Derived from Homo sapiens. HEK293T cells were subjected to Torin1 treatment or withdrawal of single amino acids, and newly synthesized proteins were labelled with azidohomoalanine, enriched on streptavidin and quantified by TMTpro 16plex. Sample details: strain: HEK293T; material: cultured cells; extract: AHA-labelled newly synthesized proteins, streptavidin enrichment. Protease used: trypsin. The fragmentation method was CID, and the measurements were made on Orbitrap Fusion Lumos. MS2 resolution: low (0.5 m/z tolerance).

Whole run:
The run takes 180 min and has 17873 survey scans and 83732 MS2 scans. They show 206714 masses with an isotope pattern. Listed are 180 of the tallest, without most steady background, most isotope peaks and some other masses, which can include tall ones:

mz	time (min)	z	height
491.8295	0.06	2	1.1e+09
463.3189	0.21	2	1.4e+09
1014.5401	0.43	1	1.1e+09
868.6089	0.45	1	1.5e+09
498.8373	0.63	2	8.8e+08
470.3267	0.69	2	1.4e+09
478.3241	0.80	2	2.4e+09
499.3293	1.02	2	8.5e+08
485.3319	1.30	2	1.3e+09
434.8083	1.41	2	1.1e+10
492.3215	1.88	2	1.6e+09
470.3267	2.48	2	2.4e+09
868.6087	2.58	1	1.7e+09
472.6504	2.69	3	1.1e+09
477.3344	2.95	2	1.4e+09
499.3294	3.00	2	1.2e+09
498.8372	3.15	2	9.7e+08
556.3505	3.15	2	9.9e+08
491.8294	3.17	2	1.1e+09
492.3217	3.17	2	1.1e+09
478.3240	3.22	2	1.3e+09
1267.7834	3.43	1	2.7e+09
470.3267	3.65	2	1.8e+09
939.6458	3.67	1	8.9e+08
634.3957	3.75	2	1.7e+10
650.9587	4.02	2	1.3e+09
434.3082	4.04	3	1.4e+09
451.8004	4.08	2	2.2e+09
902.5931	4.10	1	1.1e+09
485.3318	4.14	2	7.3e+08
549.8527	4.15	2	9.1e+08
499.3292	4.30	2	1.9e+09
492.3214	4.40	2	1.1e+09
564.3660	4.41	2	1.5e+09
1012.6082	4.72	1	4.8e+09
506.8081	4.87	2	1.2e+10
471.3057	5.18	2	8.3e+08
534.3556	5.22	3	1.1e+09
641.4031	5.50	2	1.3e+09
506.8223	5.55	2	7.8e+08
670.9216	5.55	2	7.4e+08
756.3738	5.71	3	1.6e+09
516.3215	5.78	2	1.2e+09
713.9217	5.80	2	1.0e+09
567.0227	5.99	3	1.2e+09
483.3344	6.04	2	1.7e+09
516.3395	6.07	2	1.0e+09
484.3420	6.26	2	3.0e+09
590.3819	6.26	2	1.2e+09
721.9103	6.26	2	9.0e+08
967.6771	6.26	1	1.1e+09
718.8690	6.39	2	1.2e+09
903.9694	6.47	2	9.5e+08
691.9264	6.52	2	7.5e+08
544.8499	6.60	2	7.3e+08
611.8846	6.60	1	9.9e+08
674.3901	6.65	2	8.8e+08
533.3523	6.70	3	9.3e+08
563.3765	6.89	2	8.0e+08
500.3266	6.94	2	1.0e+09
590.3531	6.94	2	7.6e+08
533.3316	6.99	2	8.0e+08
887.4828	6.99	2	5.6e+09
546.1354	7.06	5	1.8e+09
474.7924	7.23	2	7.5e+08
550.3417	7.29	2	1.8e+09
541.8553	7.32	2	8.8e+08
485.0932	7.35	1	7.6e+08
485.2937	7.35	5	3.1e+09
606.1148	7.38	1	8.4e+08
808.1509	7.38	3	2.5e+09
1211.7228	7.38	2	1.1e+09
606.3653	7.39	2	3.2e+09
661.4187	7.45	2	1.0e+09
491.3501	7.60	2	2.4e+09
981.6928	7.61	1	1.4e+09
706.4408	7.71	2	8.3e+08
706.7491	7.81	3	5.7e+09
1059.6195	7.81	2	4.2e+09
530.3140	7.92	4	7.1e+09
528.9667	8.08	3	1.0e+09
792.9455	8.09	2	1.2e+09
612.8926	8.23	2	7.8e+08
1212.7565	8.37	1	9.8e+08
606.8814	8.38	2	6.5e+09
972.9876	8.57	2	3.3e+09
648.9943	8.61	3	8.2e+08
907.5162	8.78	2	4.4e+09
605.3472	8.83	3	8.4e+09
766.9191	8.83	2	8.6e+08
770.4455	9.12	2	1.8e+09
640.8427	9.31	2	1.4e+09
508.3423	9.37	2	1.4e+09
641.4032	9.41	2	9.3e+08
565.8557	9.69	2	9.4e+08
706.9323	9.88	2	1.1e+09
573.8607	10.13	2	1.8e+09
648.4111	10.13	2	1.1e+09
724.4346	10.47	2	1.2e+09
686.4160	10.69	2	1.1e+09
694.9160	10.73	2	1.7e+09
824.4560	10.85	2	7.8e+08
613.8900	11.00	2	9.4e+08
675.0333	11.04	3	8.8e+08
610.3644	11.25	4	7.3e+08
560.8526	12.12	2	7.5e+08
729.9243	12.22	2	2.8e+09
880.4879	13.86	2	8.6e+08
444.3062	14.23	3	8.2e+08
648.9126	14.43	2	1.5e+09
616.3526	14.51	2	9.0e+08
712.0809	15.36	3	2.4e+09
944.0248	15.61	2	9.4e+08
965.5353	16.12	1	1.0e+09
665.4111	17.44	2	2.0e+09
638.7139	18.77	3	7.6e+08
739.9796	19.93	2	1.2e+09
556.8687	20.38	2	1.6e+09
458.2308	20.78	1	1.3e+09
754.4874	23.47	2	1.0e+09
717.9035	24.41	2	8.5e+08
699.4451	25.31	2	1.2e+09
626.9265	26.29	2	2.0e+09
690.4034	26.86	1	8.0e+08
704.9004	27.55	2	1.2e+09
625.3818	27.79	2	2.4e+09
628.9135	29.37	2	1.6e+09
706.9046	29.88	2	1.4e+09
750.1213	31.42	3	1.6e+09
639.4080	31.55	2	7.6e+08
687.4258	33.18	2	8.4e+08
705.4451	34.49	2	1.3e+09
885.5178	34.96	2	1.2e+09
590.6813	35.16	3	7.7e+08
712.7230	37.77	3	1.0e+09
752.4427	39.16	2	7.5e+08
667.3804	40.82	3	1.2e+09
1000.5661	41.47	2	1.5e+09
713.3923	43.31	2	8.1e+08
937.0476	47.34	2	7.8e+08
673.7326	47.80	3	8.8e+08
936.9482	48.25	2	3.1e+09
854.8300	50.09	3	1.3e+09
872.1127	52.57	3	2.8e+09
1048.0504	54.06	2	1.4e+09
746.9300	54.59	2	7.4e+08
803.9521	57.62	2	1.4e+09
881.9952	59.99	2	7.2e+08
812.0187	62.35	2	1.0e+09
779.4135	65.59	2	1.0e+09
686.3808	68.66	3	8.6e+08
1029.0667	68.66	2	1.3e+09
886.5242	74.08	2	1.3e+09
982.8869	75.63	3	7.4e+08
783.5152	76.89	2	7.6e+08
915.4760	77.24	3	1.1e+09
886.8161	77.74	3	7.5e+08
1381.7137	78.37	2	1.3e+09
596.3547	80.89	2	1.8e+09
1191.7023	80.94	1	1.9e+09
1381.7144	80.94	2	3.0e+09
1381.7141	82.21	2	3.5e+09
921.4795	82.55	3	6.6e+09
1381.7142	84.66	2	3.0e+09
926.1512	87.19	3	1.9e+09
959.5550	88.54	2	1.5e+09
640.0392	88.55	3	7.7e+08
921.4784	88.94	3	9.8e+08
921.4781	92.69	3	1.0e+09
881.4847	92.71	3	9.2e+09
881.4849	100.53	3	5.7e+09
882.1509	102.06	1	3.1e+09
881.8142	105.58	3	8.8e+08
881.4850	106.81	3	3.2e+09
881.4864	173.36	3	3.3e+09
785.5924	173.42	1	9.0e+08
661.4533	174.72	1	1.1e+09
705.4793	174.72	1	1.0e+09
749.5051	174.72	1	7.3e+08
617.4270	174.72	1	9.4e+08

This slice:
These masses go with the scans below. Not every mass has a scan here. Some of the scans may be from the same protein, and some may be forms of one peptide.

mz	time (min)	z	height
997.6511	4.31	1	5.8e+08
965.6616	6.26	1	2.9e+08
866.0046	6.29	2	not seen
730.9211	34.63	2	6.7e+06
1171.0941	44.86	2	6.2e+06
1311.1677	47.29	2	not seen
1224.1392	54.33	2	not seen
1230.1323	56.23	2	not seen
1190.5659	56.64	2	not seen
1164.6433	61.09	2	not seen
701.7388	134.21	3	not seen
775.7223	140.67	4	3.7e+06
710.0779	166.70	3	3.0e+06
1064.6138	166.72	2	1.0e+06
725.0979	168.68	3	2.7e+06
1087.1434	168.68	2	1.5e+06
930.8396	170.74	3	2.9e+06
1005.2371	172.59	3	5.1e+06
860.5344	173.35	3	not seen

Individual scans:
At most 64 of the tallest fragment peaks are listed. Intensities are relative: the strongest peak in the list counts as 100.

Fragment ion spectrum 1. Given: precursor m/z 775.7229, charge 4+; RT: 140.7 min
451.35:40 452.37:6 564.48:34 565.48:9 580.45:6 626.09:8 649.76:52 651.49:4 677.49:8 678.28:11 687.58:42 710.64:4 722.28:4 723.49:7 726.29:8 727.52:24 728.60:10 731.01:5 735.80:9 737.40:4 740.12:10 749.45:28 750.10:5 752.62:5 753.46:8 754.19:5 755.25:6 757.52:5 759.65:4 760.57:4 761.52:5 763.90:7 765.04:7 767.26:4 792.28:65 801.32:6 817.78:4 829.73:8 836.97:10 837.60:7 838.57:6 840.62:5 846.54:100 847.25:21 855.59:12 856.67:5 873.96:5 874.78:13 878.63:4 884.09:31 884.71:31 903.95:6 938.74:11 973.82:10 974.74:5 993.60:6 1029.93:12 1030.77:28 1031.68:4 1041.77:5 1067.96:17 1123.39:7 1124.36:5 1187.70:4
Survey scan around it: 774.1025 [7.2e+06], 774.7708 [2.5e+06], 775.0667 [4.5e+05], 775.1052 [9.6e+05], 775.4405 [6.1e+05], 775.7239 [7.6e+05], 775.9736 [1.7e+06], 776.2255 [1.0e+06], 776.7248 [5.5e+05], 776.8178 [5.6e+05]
Proposed peptide: (tmtpro)-LLGIHTQTRPVIIQALWQYIK(tmtpro) (99%)
From: SWI/SNF-related matrix-associated actin-dependent regulator of chromatin subfamily D member 1 (SMARCD1, Q96GM5)
Peaks accounted for:
451.35 40 y1
452.37 6 y1 13C
564.48 34 y2
565.48 9 y2 13C
580.45 6 ?
626.09 8 ?
649.76 52 b15^3
651.49 4 ?
677.49 8 y8^2
678.28 11 ?
687.58 42 b16^3
710.64 4 ?
722.28 4 ?
723.49 7 ?
726.29 8 ?
727.52 24 y3
728.60 10 y3 13C
731.01 5 ?
735.80 9 ?
737.40 4 ?
740.12 10 ?
749.45 28 ?
750.10 5 ?
752.62 5 ?
753.46 8 ?
754.19 5 ?
755.25 6 ?
757.52 5 ?
759.65 4 ?
760.57 4 ?
761.52 5 ?
763.90 7 ?
765.04 7 ?
767.26 4 ?
792.28 65 b18^3
801.32 6 ?
817.78 4 ?
829.73 8 ?
836.97 10 ?
837.60 7 y4-18
838.57 6 ?
840.62 5 ?
846.54 100 b19^3
847.25 21 ?
855.59 12 y4
856.67 5 y4 13C
873.96 5 ?
874.78 13 ?
878.63 4 ?
884.09 31 b20^3
884.71 31 ?
903.95 6 ?
938.74 11 ?
973.82 10 b15^2
974.74 5 ?
993.60 6 ?
1029.93 12 ?
1030.77 28 ?
1031.68 4 ?
1041.77 5 y5
1067.96 17 ?
1123.39 7 ?
1124.36 5 ?
1187.70 4 ?

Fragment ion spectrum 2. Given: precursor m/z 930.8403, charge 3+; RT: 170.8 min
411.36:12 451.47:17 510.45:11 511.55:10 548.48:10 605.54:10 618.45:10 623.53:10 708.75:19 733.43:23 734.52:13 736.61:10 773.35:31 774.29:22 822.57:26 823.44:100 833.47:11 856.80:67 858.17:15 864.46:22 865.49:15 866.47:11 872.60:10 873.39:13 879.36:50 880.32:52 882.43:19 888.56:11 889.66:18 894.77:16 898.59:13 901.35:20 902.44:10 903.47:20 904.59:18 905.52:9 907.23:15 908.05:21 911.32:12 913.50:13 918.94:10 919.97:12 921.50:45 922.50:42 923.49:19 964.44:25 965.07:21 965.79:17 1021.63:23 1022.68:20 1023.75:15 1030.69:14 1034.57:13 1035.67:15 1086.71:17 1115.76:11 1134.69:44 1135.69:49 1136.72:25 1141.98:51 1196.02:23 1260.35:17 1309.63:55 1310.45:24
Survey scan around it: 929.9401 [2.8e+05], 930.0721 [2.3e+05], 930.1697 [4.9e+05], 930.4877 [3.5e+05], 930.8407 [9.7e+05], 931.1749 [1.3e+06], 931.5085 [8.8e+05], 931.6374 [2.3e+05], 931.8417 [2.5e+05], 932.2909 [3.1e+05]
Proposed peptide: (tmtpro)-TLSNMGILPALEVILGMDDTQVR (99%)
From: Serine/threonine-protein phosphatase 4 regulatory subunit 3A (PPP4R3A, Q6IN85)
Peaks accounted for:
411.36 12 ?
451.47 17 ?
510.45 11 ?
511.55 10 ?
548.48 10 ?
605.54 10 ?
618.45 10 y5
623.53 10 ?
708.75 19 b11^2
733.43 23 y6
734.52 13 y6 13C
736.61 10 ?
773.35 31 b12^2
774.29 22 ?
822.57 26 b13^2
823.44 100 ?
833.47 11 b5-18
856.80 67 ?
858.17 15 ?
864.46 22 y7
865.49 15 y7 13C
866.47 11 ?
872.60 10 ?
873.39 13 ?
879.36 50 b14^2
880.32 52 ?
882.43 19 ?
888.56 11 ?
889.66 18 ?
894.77 16 ?
898.59 13 ?
901.35 20 ?
902.44 10 ?
903.47 20 y8-18
904.59 18 ?
905.52 9 ?
907.23 15 ?
908.05 21 ?
911.32 12 ?
913.50 13 ?
918.94 10 ?
919.97 12 ?
921.50 45 y8
922.50 42 ?
923.49 19 ?
964.44 25 ?
965.07 21 ?
965.79 17 ?
1021.63 23 b7
1022.68 20 ?
1023.75 15 ?
1030.69 14 ?
1034.57 13 y9
1035.67 15 ?
1086.71 17 ?
1115.76 11 ?
1134.69 44 b8
1135.69 49 b19-18^2
1136.72 25 ?
1141.98 51 ?
1196.02 23 ?
1260.35 17 ?
1309.63 55 ?
1310.45 24 ?

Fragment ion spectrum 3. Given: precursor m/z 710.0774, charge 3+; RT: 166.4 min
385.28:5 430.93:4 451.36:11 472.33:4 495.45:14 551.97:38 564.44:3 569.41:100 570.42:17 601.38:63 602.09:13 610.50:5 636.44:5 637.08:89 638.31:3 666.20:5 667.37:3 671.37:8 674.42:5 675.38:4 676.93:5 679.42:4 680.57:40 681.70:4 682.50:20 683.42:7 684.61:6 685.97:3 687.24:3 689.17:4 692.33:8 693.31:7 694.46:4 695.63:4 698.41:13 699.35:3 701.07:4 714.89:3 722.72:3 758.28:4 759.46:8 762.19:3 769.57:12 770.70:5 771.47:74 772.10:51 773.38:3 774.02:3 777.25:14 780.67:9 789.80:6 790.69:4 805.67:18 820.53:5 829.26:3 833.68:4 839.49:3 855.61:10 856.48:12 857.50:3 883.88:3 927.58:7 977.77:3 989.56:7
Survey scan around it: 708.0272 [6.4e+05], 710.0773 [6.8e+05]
Proposed peptide: (tmtpro)-LEEIAELVASSLPSPLR (99%)
From: Serine/threonine-protein phosphatase 4 regulatory subunit 3A (PPP4R3A, Q6IN85)
Peaks accounted for:
385.28 5 y3
430.93 4 ?
451.36 11 ?
472.33 4 y4
495.45 14 b6^2
551.97 38 b7^2
564.44 3 ?
569.41 100 y5
570.42 17 ?
601.38 63 b8^2
602.09 13 ?
610.50 5 ?
636.44 5 ?
637.08 89 b9^2
638.31 3 ?
666.20 5 ?
667.37 3 ?
671.37 8 b10-18^2
674.42 5 ?
675.38 4 ?
676.93 5 ?
679.42 4 ?
680.57 40 b10^2
681.70 4 ?
682.50 20 y6
683.42 7 y6 13C
684.61 6 ?
685.97 3 ?
687.24 3 ?
689.17 4 ?
692.33 8 ?
693.31 7 ?
694.46 4 ?
695.63 4 ?
698.41 13 ?
699.35 3 ?
701.07 4 ?
714.89 3 ?
722.72 3 ?
758.28 4 ?
759.46 8 ?
762.19 3 ?
769.57 12 y7
770.70 5 y7 13C
771.47 74 b4-18 or b12-18^2
772.10 51 ?
773.38 3 ?
774.02 3 ?
777.25 14 ?
780.67 9 b12^2
789.80 6 ?
790.69 4 ?
805.67 18 ?
820.53 5 ?
829.26 3 ?
833.68 4 ?
839.49 3 ?
855.61 10 ?
856.48 12 ?
857.50 3 ?
883.88 3 ?
927.58 7 y9
977.77 3 ?
989.56 7 b6

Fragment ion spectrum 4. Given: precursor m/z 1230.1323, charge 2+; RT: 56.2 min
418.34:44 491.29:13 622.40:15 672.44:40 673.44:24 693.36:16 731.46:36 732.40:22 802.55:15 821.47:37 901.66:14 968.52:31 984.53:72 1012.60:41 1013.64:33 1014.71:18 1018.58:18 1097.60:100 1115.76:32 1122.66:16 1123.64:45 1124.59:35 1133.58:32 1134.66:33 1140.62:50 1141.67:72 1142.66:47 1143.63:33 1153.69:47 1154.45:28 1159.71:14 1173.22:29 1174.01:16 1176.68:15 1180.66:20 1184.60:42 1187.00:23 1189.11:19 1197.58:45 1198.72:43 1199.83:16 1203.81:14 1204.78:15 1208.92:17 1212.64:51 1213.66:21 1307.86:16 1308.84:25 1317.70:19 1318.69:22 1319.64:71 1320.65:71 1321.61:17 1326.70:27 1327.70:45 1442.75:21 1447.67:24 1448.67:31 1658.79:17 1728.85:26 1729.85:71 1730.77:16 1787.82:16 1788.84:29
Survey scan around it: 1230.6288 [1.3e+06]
Proposed peptide: (tmtpro)-LPTDASEDADQPAGDSAILLR (90%)
From: Coiled-coil domain-containing protein 22 (CCDC22, O60826)
Peaks accounted for:
418.34 44 b1
491.29 13 ?
622.40 15 ?
672.44 40 y6
673.44 24 ?
693.36 16 ?
731.46 36 b4
732.40 22 ?
802.55 15 b5
821.47 37 ?
901.66 14 ?
968.52 31 ?
984.53 72 ?
1012.60 41 y10
1013.64 33 y10 13C
1014.71 18 ?
1018.58 18 b7
1097.60 100 ?
1115.76 32 ?
1122.66 16 y11-18
1123.64 45 ?
1124.59 35 ?
1133.58 32 b8
1134.66 33 ?
1140.62 50 y11
1141.67 72 ?
1142.66 47 ?
1143.63 33 ?
1153.69 47 ?
1154.45 28 ?
1159.71 14 ?
1173.22 29 ?
1174.01 16 ?
1176.68 15 a9
1180.66 20 ?
1184.60 42 ?
1187.00 23 ?
1189.11 19 ?
1197.58 45 ?
1198.72 43 ?
1199.83 16 ?
1203.81 14 ?
1204.78 15 b9
1208.92 17 ?
1212.64 51 ?
1213.66 21 ?
1307.86 16 ?
1308.84 25 ?
1317.70 19 ?
1318.69 22 ?
1319.64 71 b10
1320.65 71 b10 13C
1321.61 17 ?
1326.70 27 y13
1327.70 45 ?
1442.75 21 ?
1447.67 24 b11
1448.67 31 ?
1658.79 17 ?
1728.85 26 y17
1729.85 71 ?
1730.77 16 ?
1787.82 16 b15
1788.84 29 ?

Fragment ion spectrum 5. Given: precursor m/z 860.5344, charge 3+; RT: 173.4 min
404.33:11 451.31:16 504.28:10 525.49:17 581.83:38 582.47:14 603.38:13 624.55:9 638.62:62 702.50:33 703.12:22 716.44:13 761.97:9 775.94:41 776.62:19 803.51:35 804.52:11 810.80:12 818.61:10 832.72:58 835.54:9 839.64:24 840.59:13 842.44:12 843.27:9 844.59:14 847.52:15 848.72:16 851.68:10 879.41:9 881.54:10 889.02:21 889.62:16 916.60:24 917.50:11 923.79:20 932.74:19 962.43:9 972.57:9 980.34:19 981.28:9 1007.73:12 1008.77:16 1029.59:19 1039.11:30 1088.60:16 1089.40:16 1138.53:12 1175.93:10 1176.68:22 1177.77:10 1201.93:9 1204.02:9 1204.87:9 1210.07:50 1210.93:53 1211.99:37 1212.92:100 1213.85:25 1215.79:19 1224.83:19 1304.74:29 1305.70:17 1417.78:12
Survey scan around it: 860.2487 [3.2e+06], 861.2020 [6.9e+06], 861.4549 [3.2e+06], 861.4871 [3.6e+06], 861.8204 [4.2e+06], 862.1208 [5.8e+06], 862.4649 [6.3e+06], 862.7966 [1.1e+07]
Proposed peptide: (tmtpro)-VVNK(tmtpro)LIQFLISLVQSNR (99%)
From: Heat shock factor protein 1 (HSF1, Q00613)
Peaks accounted for:
404.33 11 b1
451.31 16 ?
504.28 10 y4
525.49 17 b4^2
581.83 38 b5^2
582.47 14 ?
603.38 13 y5
624.55 9 ?
638.62 62 b6^2
702.50 33 b7^2
703.12 22 ?
716.44 13 y6
761.97 9 ?
775.94 41 b8^2
776.62 19 ?
803.51 35 y7
804.52 11 y7 13C
810.80 12 ?
818.61 10 ?
832.72 58 b9^2
835.54 9 ?
839.64 24 ?
840.59 13 ?
842.44 12 ?
843.27 9 ?
844.59 14 ?
847.52 15 ?
848.72 16 ?
851.68 10 ?
879.41 9 ?
881.54 10 ?
889.02 21 b10^2
889.62 16 ?
916.60 24 y8
917.50 11 y8 13C
923.79 20 b11-18^2
932.74 19 b11^2
962.43 9 ?
972.57 9 ?
980.34 19 b12-18^2
981.28 9 ?
1007.73 12 ?
1008.77 16 ?
1029.59 19 y9
1039.11 30 y15^2
1088.60 16 y16^2
1089.40 16 ?
1138.53 12 ?
1175.93 10 ?
1176.68 22 y10
1177.77 10 y10 13C
1201.93 9 ?
1204.02 9 ?
1204.87 9 ?
1210.07 50 ?
1210.93 53 ?
1211.99 37 ?
1212.92 100 ?
1213.85 25 ?
1215.79 19 ?
1224.83 19 ?
1304.74 29 y11
1305.70 17 y11 13C
1417.78 12 y12

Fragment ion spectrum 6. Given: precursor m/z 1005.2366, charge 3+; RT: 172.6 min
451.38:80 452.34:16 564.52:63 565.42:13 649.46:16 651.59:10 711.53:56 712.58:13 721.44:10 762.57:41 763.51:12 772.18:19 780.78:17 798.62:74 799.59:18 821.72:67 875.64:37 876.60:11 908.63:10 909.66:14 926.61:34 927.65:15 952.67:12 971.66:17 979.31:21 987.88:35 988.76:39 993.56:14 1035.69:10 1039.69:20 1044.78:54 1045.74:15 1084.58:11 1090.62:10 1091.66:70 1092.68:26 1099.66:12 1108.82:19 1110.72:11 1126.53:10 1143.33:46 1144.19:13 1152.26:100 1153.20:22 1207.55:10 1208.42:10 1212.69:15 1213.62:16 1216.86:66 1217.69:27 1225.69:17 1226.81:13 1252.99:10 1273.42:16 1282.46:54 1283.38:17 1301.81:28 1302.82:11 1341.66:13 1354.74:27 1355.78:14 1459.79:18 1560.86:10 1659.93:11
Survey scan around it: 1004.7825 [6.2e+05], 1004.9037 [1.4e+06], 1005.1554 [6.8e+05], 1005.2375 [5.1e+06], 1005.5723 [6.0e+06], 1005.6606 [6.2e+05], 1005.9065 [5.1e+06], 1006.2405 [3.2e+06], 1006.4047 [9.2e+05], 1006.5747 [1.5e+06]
Proposed peptide: (tmtpro)-TATALLESPLSATVEDALQSFLK(tmtpro) (99%)
From: Regulator of microtubule dynamics protein 3 (RMDN3, Q96TC7)
Peaks accounted for:
451.38 80 y1
452.34 16 y1 13C
564.52 63 y2
565.42 13 y2 13C
649.46 16 b4
651.59 10 b10^2
711.53 56 y3
712.58 13 y3 13C
721.44 10 b12-18^2
762.57 41 b5
763.51 12 b5 13C
772.18 19 b13-18^2
780.78 17 ?
798.62 74 y4
799.59 18 y4 13C
821.72 67 b14-18^2
875.64 37 b6
876.60 11 b6 13C
908.63 10 y5-18
909.66 14 ?
926.61 34 y5
927.65 15 y5 13C
952.67 12 b16^2
971.66 17 ?
979.31 21 b17-18^2
987.88 35 b17^2
988.76 39 ?
993.56 14 ?
1035.69 10 b18-18^2
1039.69 20 y6
1044.78 54 b18^2
1045.74 15 ?
1084.58 11 ?
1090.62 10 ?
1091.66 70 b8
1092.68 26 b8 13C
1099.66 12 b19-18^2
1108.82 19 b19^2
1110.72 11 y7
1126.53 10 y18^2
1143.33 46 b20-18^2
1144.19 13 ?
1152.26 100 b20^2
1153.20 22 ?
1207.55 10 ?
1208.42 10 ?
1212.69 15 ?
1213.62 16 ?
1216.86 66 b21-18^2
1217.69 27 ?
1225.69 17 y8 or b21^2
1226.81 13 ?
1252.99 10 ?
1273.42 16 b22-18^2
1282.46 54 b22^2
1283.38 17 ?
1301.81 28 b10
1302.82 11 b10 13C
1341.66 13 ?
1354.74 27 y9
1355.78 14 y9 13C
1459.79 18 b12
1560.86 10 b13
1659.93 11 b14

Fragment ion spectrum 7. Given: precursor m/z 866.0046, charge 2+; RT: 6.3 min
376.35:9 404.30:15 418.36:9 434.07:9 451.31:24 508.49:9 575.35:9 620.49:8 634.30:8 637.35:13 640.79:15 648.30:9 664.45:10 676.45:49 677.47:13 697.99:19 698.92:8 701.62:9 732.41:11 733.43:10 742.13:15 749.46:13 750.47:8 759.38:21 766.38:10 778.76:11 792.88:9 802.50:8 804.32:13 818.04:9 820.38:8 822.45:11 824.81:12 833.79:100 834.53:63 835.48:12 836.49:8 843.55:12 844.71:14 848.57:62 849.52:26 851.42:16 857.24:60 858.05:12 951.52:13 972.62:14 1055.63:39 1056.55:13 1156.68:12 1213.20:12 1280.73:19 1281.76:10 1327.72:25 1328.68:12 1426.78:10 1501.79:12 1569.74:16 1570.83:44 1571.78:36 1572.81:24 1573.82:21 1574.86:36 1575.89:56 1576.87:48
Proposed peptide: (tmtpro)-VGGGPSPAQPAGK(tmtpro) (99%)
From: Angiomotin-like protein 1 (AMOTL1, Q8IY63)
Peaks accounted for:
376.35 9 a1
404.30 15 b1
418.36 9 ?
434.07 9 ?
451.31 24 y1
508.49 9 y2
575.35 9 b4
620.49 8 ?
634.30 8 ?
637.35 13 ?
640.79 15 ?
648.30 9 ?
664.45 10 y12^2
676.45 49 y4
677.47 13 y4 13C
697.99 19 ?
698.92 8 ?
701.62 9 ?
732.41 11 ?
733.43 10 ?
742.13 15 ?
749.46 13 ?
750.47 8 ?
759.38 21 b6
766.38 10 ?
778.76 11 ?
792.88 9 ?
802.50 8 ?
804.32 13 ?
818.04 9 ?
820.38 8 ?
822.45 11 ?
824.81 12 ?
833.79 100 ?
834.53 63 ?
835.48 12 ?
836.49 8 ?
843.55 12 ?
844.71 14 ?
848.57 62 ?
849.52 26 ?
851.42 16 ?
857.24 60 precursor-18^2
858.05 12 ?
951.52 13 ?
972.62 14 y7
1055.63 39 b9
1056.55 13 b9 13C
1156.68 12 y9
1213.20 12 ?
1280.73 19 b12
1281.76 10 b12 13C
1327.72 25 y12
1328.68 12 y12 13C
1426.78 10 ?
1501.79 12 ?
1569.74 16 ?
1570.83 44 ?
1571.78 36 ?
1572.81 24 ?
1573.82 21 ?
1574.86 36 ?
1575.89 56 ?
1576.87 48 ?

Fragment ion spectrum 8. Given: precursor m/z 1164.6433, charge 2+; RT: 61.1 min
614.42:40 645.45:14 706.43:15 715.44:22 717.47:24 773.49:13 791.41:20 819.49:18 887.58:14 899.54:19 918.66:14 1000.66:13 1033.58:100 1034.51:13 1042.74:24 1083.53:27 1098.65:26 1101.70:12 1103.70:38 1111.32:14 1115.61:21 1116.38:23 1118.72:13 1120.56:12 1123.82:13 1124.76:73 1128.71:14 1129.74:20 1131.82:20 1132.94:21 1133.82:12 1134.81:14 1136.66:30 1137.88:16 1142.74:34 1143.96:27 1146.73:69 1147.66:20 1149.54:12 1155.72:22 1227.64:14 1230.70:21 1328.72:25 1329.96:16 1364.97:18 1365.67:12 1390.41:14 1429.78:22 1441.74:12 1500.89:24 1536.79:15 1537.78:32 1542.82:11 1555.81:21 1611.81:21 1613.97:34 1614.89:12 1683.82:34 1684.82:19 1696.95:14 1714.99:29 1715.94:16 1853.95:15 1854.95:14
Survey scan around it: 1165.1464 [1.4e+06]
Proposed peptide: (tmtpro)-GLGLGANLTEAQALTPTGPSR (99%)
From: G-patch domain and KOW motifs-containing protein (GPKOW, Q92917)
Peaks accounted for:
614.42 40 y6
645.45 14 b4
706.43 15 ?
715.44 22 y7
717.47 24 ?
773.49 13 b6
791.41 20 ?
819.49 18 ?
887.58 14 b7
899.54 19 y9
918.66 14 ?
1000.66 13 b8
1033.58 100 ?
1034.51 13 ?
1042.74 24 ?
1083.53 27 ?
1098.65 26 y11
1101.70 12 b9
1103.70 38 ?
1111.32 14 ?
1115.61 21 ?
1116.38 23 ?
1118.72 13 ?
1120.56 12 ?
1123.82 13 ?
1124.76 73 ?
1128.71 14 ?
1129.74 20 ?
1131.82 20 ?
1132.94 21 ?
1133.82 12 ?
1134.81 14 ?
1136.66 30 ?
1137.88 16 ?
1142.74 34 ?
1143.96 27 ?
1146.73 69 ?
1147.66 20 ?
1149.54 12 ?
1155.72 22 precursor-18^2
1227.64 14 y12
1230.70 21 b10
1328.72 25 y13
1329.96 16 ?
1364.97 18 ?
1365.67 12 ?
1390.41 14 ?
1429.78 22 b12
1441.74 12 y14
1500.89 24 b13
1536.79 15 ?
1537.78 32 ?
1542.82 11 ?
1555.81 21 y15
1611.81 21 ?
1613.97 34 b14
1614.89 12 b14 13C
1683.82 34 y17
1684.82 19 y17 13C
1696.95 14 b15-18
1714.99 29 b15
1715.94 16 b15 13C
1853.95 15 y19
1854.95 14 y19 13C

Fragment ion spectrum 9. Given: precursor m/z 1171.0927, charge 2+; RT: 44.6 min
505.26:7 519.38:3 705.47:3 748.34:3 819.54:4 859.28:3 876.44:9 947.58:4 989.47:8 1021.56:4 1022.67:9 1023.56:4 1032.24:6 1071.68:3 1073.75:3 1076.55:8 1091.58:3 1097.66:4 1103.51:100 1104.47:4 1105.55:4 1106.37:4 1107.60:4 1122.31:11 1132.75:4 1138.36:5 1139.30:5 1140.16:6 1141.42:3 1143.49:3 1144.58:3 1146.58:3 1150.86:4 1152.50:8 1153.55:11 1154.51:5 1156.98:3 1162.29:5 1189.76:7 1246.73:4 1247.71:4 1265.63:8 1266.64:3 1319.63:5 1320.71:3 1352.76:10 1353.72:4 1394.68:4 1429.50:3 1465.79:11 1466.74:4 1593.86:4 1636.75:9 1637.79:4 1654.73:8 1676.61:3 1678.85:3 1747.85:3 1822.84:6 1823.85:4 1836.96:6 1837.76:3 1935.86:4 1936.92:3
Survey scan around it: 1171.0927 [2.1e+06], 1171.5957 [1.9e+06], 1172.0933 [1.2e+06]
Proposed peptide: (tmtpro)-TLWNQELYIQQDNSER (99%)
From: G-patch domain and KOW motifs-containing protein (GPKOW, Q92917)
Peaks accounted for:
505.26 7 y4
519.38 3 b2
705.47 3 b3
748.34 3 y6
819.54 4 b4
859.28 3 y7-17
876.44 9 y7
947.58 4 b5
989.47 8 y8
1021.56 4 ?
1022.67 9 ?
1023.56 4 ?
1032.24 6 ?
1071.68 3 ?
1073.75 3 ?
1076.55 8 b6
1091.58 3 ?
1097.66 4 ?
1103.51 100 ?
1104.47 4 ?
1105.55 4 ?
1106.37 4 ?
1107.60 4 ?
1122.31 11 ?
1132.75 4 ?
1138.36 5 ?
1139.30 5 ?
1140.16 6 ?
1141.42 3 ?
1143.49 3 ?
1144.58 3 ?
1146.58 3 ?
1150.86 4 ?
1152.50 8 y9
1153.55 11 ?
1154.51 5 ?
1156.98 3 ?
1162.29 5 precursor-18^2
1189.76 7 b7
1246.73 4 ?
1247.71 4 y10-18
1265.63 8 y10
1266.64 3 y10 13C
1319.63 5 ?
1320.71 3 ?
1352.76 10 b8
1353.72 4 b8 13C
1394.68 4 y11
1429.50 3 ?
1465.79 11 b9
1466.74 4 b9 13C
1593.86 4 b10
1636.75 9 y13
1637.79 4 y13 13C
1654.73 8 ?
1676.61 3 ?
1678.85 3 ?
1747.85 3 ?
1822.84 6 y14
1823.85 4 y14 13C
1836.96 6 b12
1837.76 3 ?
1935.86 4 y15
1936.92 3 y15 13C

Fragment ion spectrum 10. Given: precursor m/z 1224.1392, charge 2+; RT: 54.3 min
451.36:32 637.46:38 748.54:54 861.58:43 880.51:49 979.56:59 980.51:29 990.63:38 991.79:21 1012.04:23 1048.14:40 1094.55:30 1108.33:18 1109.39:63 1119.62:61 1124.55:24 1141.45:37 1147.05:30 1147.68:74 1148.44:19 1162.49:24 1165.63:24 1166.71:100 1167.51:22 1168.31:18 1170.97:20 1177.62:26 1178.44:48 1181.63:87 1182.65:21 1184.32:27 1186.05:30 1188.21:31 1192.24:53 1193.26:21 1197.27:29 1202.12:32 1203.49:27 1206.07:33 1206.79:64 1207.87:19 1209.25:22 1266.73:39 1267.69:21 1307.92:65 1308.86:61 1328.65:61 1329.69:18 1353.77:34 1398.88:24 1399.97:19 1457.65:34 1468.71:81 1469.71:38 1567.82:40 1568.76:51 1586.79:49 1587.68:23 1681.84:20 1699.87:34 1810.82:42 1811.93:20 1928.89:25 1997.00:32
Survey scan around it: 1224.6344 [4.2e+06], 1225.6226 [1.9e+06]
Proposed peptide: (tmtpro)-TITQIEEFSDVNEGEK(tmtpro) (99%)
From: Polycomb protein SUZ12 (SUZ12, Q15022)
Peaks accounted for:
451.36 32 y1
637.46 38 y3
748.54 54 b4
861.58 43 b5
880.51 49 y5
979.56 59 y6
980.51 29 y6 13C
990.63 38 b6
991.79 21 b6 13C
1012.04 23 ?
1048.14 40 ?
1094.55 30 y7
1108.33 18 ?
1109.39 63 ?
1119.62 61 b7
1124.55 24 ?
1141.45 37 ?
1147.05 30 ?
1147.68 74 ?
1148.44 19 ?
1162.49 24 ?
1165.63 24 ?
1166.71 100 ?
1167.51 22 ?
1168.31 18 ?
1170.97 20 ?
1177.62 26 ?
1178.44 48 ?
1181.63 87 y8
1182.65 21 y8 13C
1184.32 27 ?
1186.05 30 ?
1188.21 31 ?
1192.24 53 ?
1193.26 21 ?
1197.27 29 ?
1202.12 32 ?
1203.49 27 ?
1206.07 33 ?
1206.79 64 ?
1207.87 19 ?
1209.25 22 ?
1266.73 39 b8
1267.69 21 b8 13C
1307.92 65 ?
1308.86 61 ?
1328.65 61 y9
1329.69 18 y9 13C
1353.77 34 b9
1398.88 24 ?
1399.97 19 ?
1457.65 34 y10
1468.71 81 b10
1469.71 38 b10 13C
1567.82 40 b11
1568.76 51 ?
1586.79 49 y11
1587.68 23 y11 13C
1681.84 20 b12 or y12-18
1699.87 34 y12
1810.82 42 ?
1811.93 20 ?
1928.89 25 y14
1997.00 32 b15

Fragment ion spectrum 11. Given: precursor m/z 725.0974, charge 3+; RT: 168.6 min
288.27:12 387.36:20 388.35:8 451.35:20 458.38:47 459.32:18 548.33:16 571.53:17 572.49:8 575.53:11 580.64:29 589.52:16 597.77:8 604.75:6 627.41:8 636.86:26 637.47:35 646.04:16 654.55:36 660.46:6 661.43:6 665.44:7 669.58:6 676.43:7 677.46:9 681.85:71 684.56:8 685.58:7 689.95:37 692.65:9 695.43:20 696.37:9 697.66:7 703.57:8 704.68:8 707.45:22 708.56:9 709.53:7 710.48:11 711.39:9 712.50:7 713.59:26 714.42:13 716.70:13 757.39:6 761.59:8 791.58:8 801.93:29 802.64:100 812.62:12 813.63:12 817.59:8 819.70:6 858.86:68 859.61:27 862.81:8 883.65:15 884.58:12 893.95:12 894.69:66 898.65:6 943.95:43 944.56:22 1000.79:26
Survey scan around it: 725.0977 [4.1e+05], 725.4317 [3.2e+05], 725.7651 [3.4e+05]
Proposed peptide: (tmtpro)-EETLADLTLAQLLAVLR (90%)
From: Kelch repeat and BTB domain-containing protein 6 (KBTBD6, Q86V97) (or a close relative)
Peaks accounted for:
288.27 12 y2
387.36 20 y3
388.35 8 ?
451.35 20 ?
458.38 47 y4
459.32 18 y4 13C
548.33 16 ?
571.53 17 y5
572.49 8 y5 13C
575.53 11 ?
580.64 29 ?
589.52 16 b8^2
597.77 8 ?
604.75 6 ?
627.41 8 ?
636.86 26 ?
637.47 35 ?
646.04 16 b9^2
654.55 36 ?
660.46 6 ?
661.43 6 ?
665.44 7 ?
669.58 6 ?
676.43 7 ?
677.46 9 ?
681.85 71 b10^2
684.56 8 y6
685.58 7 ?
689.95 37 ?
692.65 9 ?
695.43 20 ?
696.37 9 ?
697.66 7 ?
703.57 8 ?
704.68 8 ?
707.45 22 ?
708.56 9 ?
709.53 7 ?
710.48 11 ?
711.39 9 ?
712.50 7 ?
713.59 26 ?
714.42 13 ?
716.70 13 ?
757.39 6 ?
761.59 8 ?
791.58 8 ?
801.93 29 b12^2
802.64 100 ?
812.62 12 y7
813.63 12 ?
817.59 8 ?
819.70 6 ?
858.86 68 b13^2
859.61 27 ?
862.81 8 ?
883.65 15 y8
884.58 12 ?
893.95 12 b14^2
894.69 66 ?
898.65 6 ?
943.95 43 b15^2
944.56 22 ?
1000.79 26 ?

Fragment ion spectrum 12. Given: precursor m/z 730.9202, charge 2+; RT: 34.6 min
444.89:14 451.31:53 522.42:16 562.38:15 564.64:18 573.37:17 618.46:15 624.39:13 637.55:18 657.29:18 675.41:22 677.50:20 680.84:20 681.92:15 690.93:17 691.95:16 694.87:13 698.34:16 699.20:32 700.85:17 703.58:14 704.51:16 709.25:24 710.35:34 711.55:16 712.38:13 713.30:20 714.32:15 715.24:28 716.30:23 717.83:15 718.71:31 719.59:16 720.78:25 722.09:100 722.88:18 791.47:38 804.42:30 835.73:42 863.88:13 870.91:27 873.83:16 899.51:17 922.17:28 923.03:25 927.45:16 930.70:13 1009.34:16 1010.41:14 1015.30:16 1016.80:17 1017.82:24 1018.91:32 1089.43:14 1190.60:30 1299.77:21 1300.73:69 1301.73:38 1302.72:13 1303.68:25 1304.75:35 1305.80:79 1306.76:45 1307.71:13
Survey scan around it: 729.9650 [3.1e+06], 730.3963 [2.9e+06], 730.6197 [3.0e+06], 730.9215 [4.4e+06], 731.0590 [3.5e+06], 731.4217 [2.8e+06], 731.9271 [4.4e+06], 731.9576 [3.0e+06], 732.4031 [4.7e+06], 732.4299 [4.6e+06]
Proposed peptide: (tmtpro)-QELEQALGIR (45%); alternatively (tmtpro)-M(ox)SSSPLSK(tmtpro) (10%); alternatively something else (45%)
From: SWI/SNF-related matrix-associated actin-dependent regulator of chromatin subfamily D member 1 (SMARCD1, Q96GM5), if the peptide is right
Peaks accounted for (best match):
444.89 14 ?
451.31 53 ?
522.42 16 ?
562.38 15 b2
564.64 18 ?
573.37 17 ?
618.46 15 ?
624.39 13 ?
637.55 18 ?
657.29 18 y6 or b3-18
675.41 22 b3
677.50 20 ?
680.84 20 ?
681.92 15 ?
690.93 17 ?
691.95 16 ?
694.87 13 ?
698.34 16 ?
699.20 32 ?
700.85 17 ?
703.58 14 ?
704.51 16 ?
709.25 24 ?
710.35 34 ?
711.55 16 ?
712.38 13 ?
713.30 20 ?
714.32 15 ?
715.24 28 ?
716.30 23 ?
717.83 15 ?
718.71 31 ?
719.59 16 ?
720.78 25 ?
722.09 100 precursor-18^2
722.88 18 ?
791.47 38 ?
804.42 30 b4
835.73 42 ?
863.88 13 ?
870.91 27 ?
873.83 16 ?
899.51 17 y8
922.17 28 ?
923.03 25 ?
927.45 16 ?
930.70 13 ?
1009.34 16 ?
1010.41 14 ?
1015.30 16 ?
1016.80 17 ?
1017.82 24 ?
1018.91 32 ?
1089.43 14 ?
1190.60 30 ?
1299.77 21 ?
1300.73 69 ?
1301.73 38 ?
1302.72 13 ?
1303.68 25 ?
1304.75 35 ?
1305.80 79 ?
1306.76 45 ?
1307.71 13 ?

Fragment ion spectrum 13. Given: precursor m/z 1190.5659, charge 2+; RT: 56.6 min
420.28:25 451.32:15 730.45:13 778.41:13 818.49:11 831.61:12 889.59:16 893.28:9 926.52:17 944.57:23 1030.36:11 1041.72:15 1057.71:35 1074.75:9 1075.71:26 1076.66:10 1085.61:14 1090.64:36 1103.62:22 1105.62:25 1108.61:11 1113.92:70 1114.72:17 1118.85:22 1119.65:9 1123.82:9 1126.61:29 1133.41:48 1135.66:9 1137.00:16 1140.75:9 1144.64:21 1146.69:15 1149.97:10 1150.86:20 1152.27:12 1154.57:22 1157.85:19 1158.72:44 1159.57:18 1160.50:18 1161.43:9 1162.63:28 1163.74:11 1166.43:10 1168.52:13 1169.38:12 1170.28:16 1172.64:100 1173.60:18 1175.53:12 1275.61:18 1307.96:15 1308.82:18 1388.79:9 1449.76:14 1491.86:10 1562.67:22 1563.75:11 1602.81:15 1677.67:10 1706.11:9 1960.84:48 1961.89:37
Proposed peptide: (tmtpro)-DPSVDITQDLVDESEEER (90%)
From: Serine/threonine-protein phosphatase 4 regulatory subunit 3A (PPP4R3A, Q6IN85)
Peaks accounted for:
420.28 25 b1
451.32 15 ?
730.45 13 ?
778.41 13 y6
818.49 11 b5
831.61 12 ?
889.59 16 ?
893.28 9 y7
926.52 17 ?
944.57 23 ?
1030.36 11 ?
1041.72 15 ?
1057.71 35 ?
1074.75 9 ?
1075.71 26 ?
1076.66 10 ?
1085.61 14 ?
1090.64 36 ?
1103.62 22 ?
1105.62 25 ?
1108.61 11 ?
1113.92 70 ?
1114.72 17 ?
1118.85 22 ?
1119.65 9 ?
1123.82 9 ?
1126.61 29 ?
1133.41 48 ?
1135.66 9 ?
1137.00 16 ?
1140.75 9 ?
1144.64 21 ?
1146.69 15 ?
1149.97 10 ?
1150.86 20 ?
1152.27 12 ?
1154.57 22 ?
1157.85 19 ?
1158.72 44 ?
1159.57 18 ?
1160.50 18 b8
1161.43 9 b8 13C
1162.63 28 ?
1163.74 11 ?
1166.43 10 ?
1168.52 13 ?
1169.38 12 ?
1170.28 16 ?
1172.64 100 ?
1173.60 18 ?
1175.53 12 ?
1275.61 18 b9
1307.96 15 ?
1308.82 18 ?
1388.79 9 b10
1449.76 14 ?
1491.86 10 ?
1562.67 22 y13
1563.75 11 y13 13C
1602.81 15 b12
1677.67 10 y14
1706.11 9 ?
1960.84 48 y17
1961.89 37 y17 13C

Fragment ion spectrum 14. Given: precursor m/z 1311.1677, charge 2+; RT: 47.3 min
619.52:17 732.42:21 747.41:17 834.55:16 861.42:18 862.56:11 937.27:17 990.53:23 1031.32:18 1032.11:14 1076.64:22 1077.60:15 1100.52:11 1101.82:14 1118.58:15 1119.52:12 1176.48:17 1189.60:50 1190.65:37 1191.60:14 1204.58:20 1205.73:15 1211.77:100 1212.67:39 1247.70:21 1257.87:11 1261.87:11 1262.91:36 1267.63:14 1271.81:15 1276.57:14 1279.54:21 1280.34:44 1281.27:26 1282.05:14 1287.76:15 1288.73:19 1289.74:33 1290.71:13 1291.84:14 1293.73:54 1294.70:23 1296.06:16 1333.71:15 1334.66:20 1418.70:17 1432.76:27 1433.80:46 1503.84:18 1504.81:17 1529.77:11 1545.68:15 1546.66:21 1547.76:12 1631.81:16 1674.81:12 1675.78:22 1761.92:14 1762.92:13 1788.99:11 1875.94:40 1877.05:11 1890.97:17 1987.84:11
Proposed peptide: (tmtpro)-SQVQSLEQEVAQEEGTSQALR (99%)
From: Centrosomal protein of 85 kDa (CEP85, Q6P2H3)
Peaks accounted for:
619.52 17 b3
732.42 21 y7
747.41 17 b4
834.55 16 b5
861.42 18 y8
862.56 11 y8 13C
937.27 17 ?
990.53 23 y9
1031.32 18 ?
1032.11 14 ?
1076.64 22 b7
1077.60 15 b7 13C
1100.52 11 y10-18
1101.82 14 ?
1118.58 15 y10
1119.52 12 y10 13C
1176.48 17 ?
1189.60 50 y11
1190.65 37 y11 13C
1191.60 14 ?
1204.58 20 b8
1205.73 15 b8 13C
1211.77 100 ?
1212.67 39 ?
1247.70 21 ?
1257.87 11 ?
1261.87 11 ?
1262.91 36 ?
1267.63 14 ?
1271.81 15 ?
1276.57 14 ?
1279.54 21 ?
1280.34 44 ?
1281.27 26 ?
1282.05 14 ?
1287.76 15 ?
1288.73 19 y12
1289.74 33 ?
1290.71 13 ?
1291.84 14 ?
1293.73 54 ?
1294.70 23 ?
1296.06 16 ?
1333.71 15 b9
1334.66 20 ?
1418.70 17 ?
1432.76 27 b10
1433.80 46 ?
1503.84 18 b11
1504.81 17 b11 13C
1529.77 11 ?
1545.68 15 y14
1546.66 21 ?
1547.76 12 ?
1631.81 16 b12
1674.81 12 y15
1675.78 22 ?
1761.92 14 ?
1762.92 13 ?
1788.99 11 ?
1875.94 40 ?
1877.05 11 ?
1890.97 17 ?
1987.84 11 ?

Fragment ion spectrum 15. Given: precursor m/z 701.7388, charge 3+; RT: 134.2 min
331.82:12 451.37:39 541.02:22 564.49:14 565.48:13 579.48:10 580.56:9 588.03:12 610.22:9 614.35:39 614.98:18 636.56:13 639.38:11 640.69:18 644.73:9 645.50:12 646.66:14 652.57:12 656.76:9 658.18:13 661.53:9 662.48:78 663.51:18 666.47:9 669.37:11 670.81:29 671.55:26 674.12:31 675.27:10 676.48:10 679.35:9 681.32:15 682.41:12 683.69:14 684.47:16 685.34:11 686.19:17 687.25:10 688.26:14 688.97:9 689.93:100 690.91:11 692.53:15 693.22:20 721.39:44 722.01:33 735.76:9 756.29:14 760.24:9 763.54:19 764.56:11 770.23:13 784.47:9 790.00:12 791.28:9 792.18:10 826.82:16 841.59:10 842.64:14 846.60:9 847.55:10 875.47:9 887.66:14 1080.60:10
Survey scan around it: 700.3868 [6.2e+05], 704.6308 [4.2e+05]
Proposed peptide: (tmtpro)-LESFADIFLTPNK(tmtpro) (99%)
From: Proline-rich protein 14 (PRR14, Q9BWN1)
Peaks accounted for:
331.82 12 ?
451.37 39 y1
541.02 22 b7^2
564.49 14 ?
565.48 13 ?
579.48 10 ?
580.56 9 ?
588.03 12 ?
610.22 9 ?
614.35 39 b8^2
614.98 18 ?
636.56 13 ?
639.38 11 ?
640.69 18 ?
644.73 9 ?
645.50 12 ?
646.66 14 ?
652.57 12 ?
656.76 9 ?
658.18 13 ?
661.53 9 ?
662.48 78 y3
663.51 18 y3 13C
666.47 9 ?
669.37 11 ?
670.81 29 ?
671.55 26 ?
674.12 31 ?
675.27 10 ?
676.48 10 ?
679.35 9 ?
681.32 15 ?
682.41 12 ?
683.69 14 ?
684.47 16 ?
685.34 11 ?
686.19 17 ?
687.25 10 ?
688.26 14 ?
688.97 9 ?
689.93 100 ?
690.91 11 ?
692.53 15 ?
693.22 20 ?
721.39 44 b10^2
722.01 33 ?
735.76 9 y10^2
756.29 14 ?
760.24 9 ?
763.54 19 y4
764.56 11 y4 13C
770.23 13 b11^2 or y11-18^2
784.47 9 ?
790.00 12 ?
791.28 9 ?
792.18 10 ?
826.82 16 ?
841.59 10 ?
842.64 14 ?
846.60 9 ?
847.55 10 ?
875.47 9 ?
887.66 14 ?
1080.60 10 b7

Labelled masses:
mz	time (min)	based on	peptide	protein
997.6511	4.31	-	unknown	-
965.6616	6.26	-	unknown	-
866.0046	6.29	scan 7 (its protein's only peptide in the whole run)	(tmtpro)-VGGGPSPAQPAGK(tmtpro)	AMOTL1 (rests on one peptide)
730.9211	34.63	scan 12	(tmtpro)-QELEQALGIR (only a guess)	SMARCD1, if the peptide is right
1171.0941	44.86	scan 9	(tmtpro)-TLWNQELYIQQDNSER	GPKOW
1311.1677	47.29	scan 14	(tmtpro)-SQVQSLEQEVAQEEGTSQALR	CEP85
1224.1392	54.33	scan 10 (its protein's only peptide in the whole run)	(tmtpro)-TITQIEEFSDVNEGEK(tmtpro)	SUZ12 (rests on one peptide)
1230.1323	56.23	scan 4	(tmtpro)-LPTDASEDADQPAGDSAILLR	CCDC22
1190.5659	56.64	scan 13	(tmtpro)-DPSVDITQDLVDESEEER	PPP4R3A
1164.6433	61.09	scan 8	(tmtpro)-GLGLGANLTEAQALTPTGPSR	GPKOW
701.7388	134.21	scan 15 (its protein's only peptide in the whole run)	(tmtpro)-LESFADIFLTPNK(tmtpro)	PRR14 (rests on one peptide)
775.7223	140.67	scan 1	(tmtpro)-LLGIHTQTRPVIIQALWQYIK(tmtpro)	SMARCD1
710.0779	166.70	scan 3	(tmtpro)-LEEIAELVASSLPSPLR	PPP4R3A
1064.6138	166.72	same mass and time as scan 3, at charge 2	(tmtpro)-LEEIAELVASSLPSPLR	PPP4R3A
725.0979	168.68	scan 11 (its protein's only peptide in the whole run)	(tmtpro)-EETLADLTLAQLLAVLR	KBTBD6 (or a close relative) (rests on one peptide)
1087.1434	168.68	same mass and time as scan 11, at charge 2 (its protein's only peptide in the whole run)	(tmtpro)-EETLADLTLAQLLAVLR	KBTBD6 (or a close relative) (rests on one peptide)
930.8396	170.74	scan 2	(tmtpro)-TLSNMGILPALEVILGMDDTQVR	PPP4R3A
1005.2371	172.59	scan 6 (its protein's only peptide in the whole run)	(tmtpro)-TATALLESPLSATVEDALQSFLK(tmtpro)	RMDN3 (rests on one peptide)
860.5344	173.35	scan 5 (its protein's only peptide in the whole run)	(tmtpro)-VVNK(tmtpro)LIQFLISLVQSNR	HSF1 (rests on one peptide)

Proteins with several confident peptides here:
- Scans 2, 3 and 13: 3 peptides of Serine/threonine-protein phosphatase 4 regulatory subunit 3A (PPP4R3A, Q6IN85). These scans cover residues 104-121, 140-156 and 356-378 of its 833 residues.
- Scans 8 and 9: 2 peptides of G-patch domain and KOW motifs-containing protein (GPKOW, Q92917). These scans cover residues 202-222 and 316-331 of its 476 residues.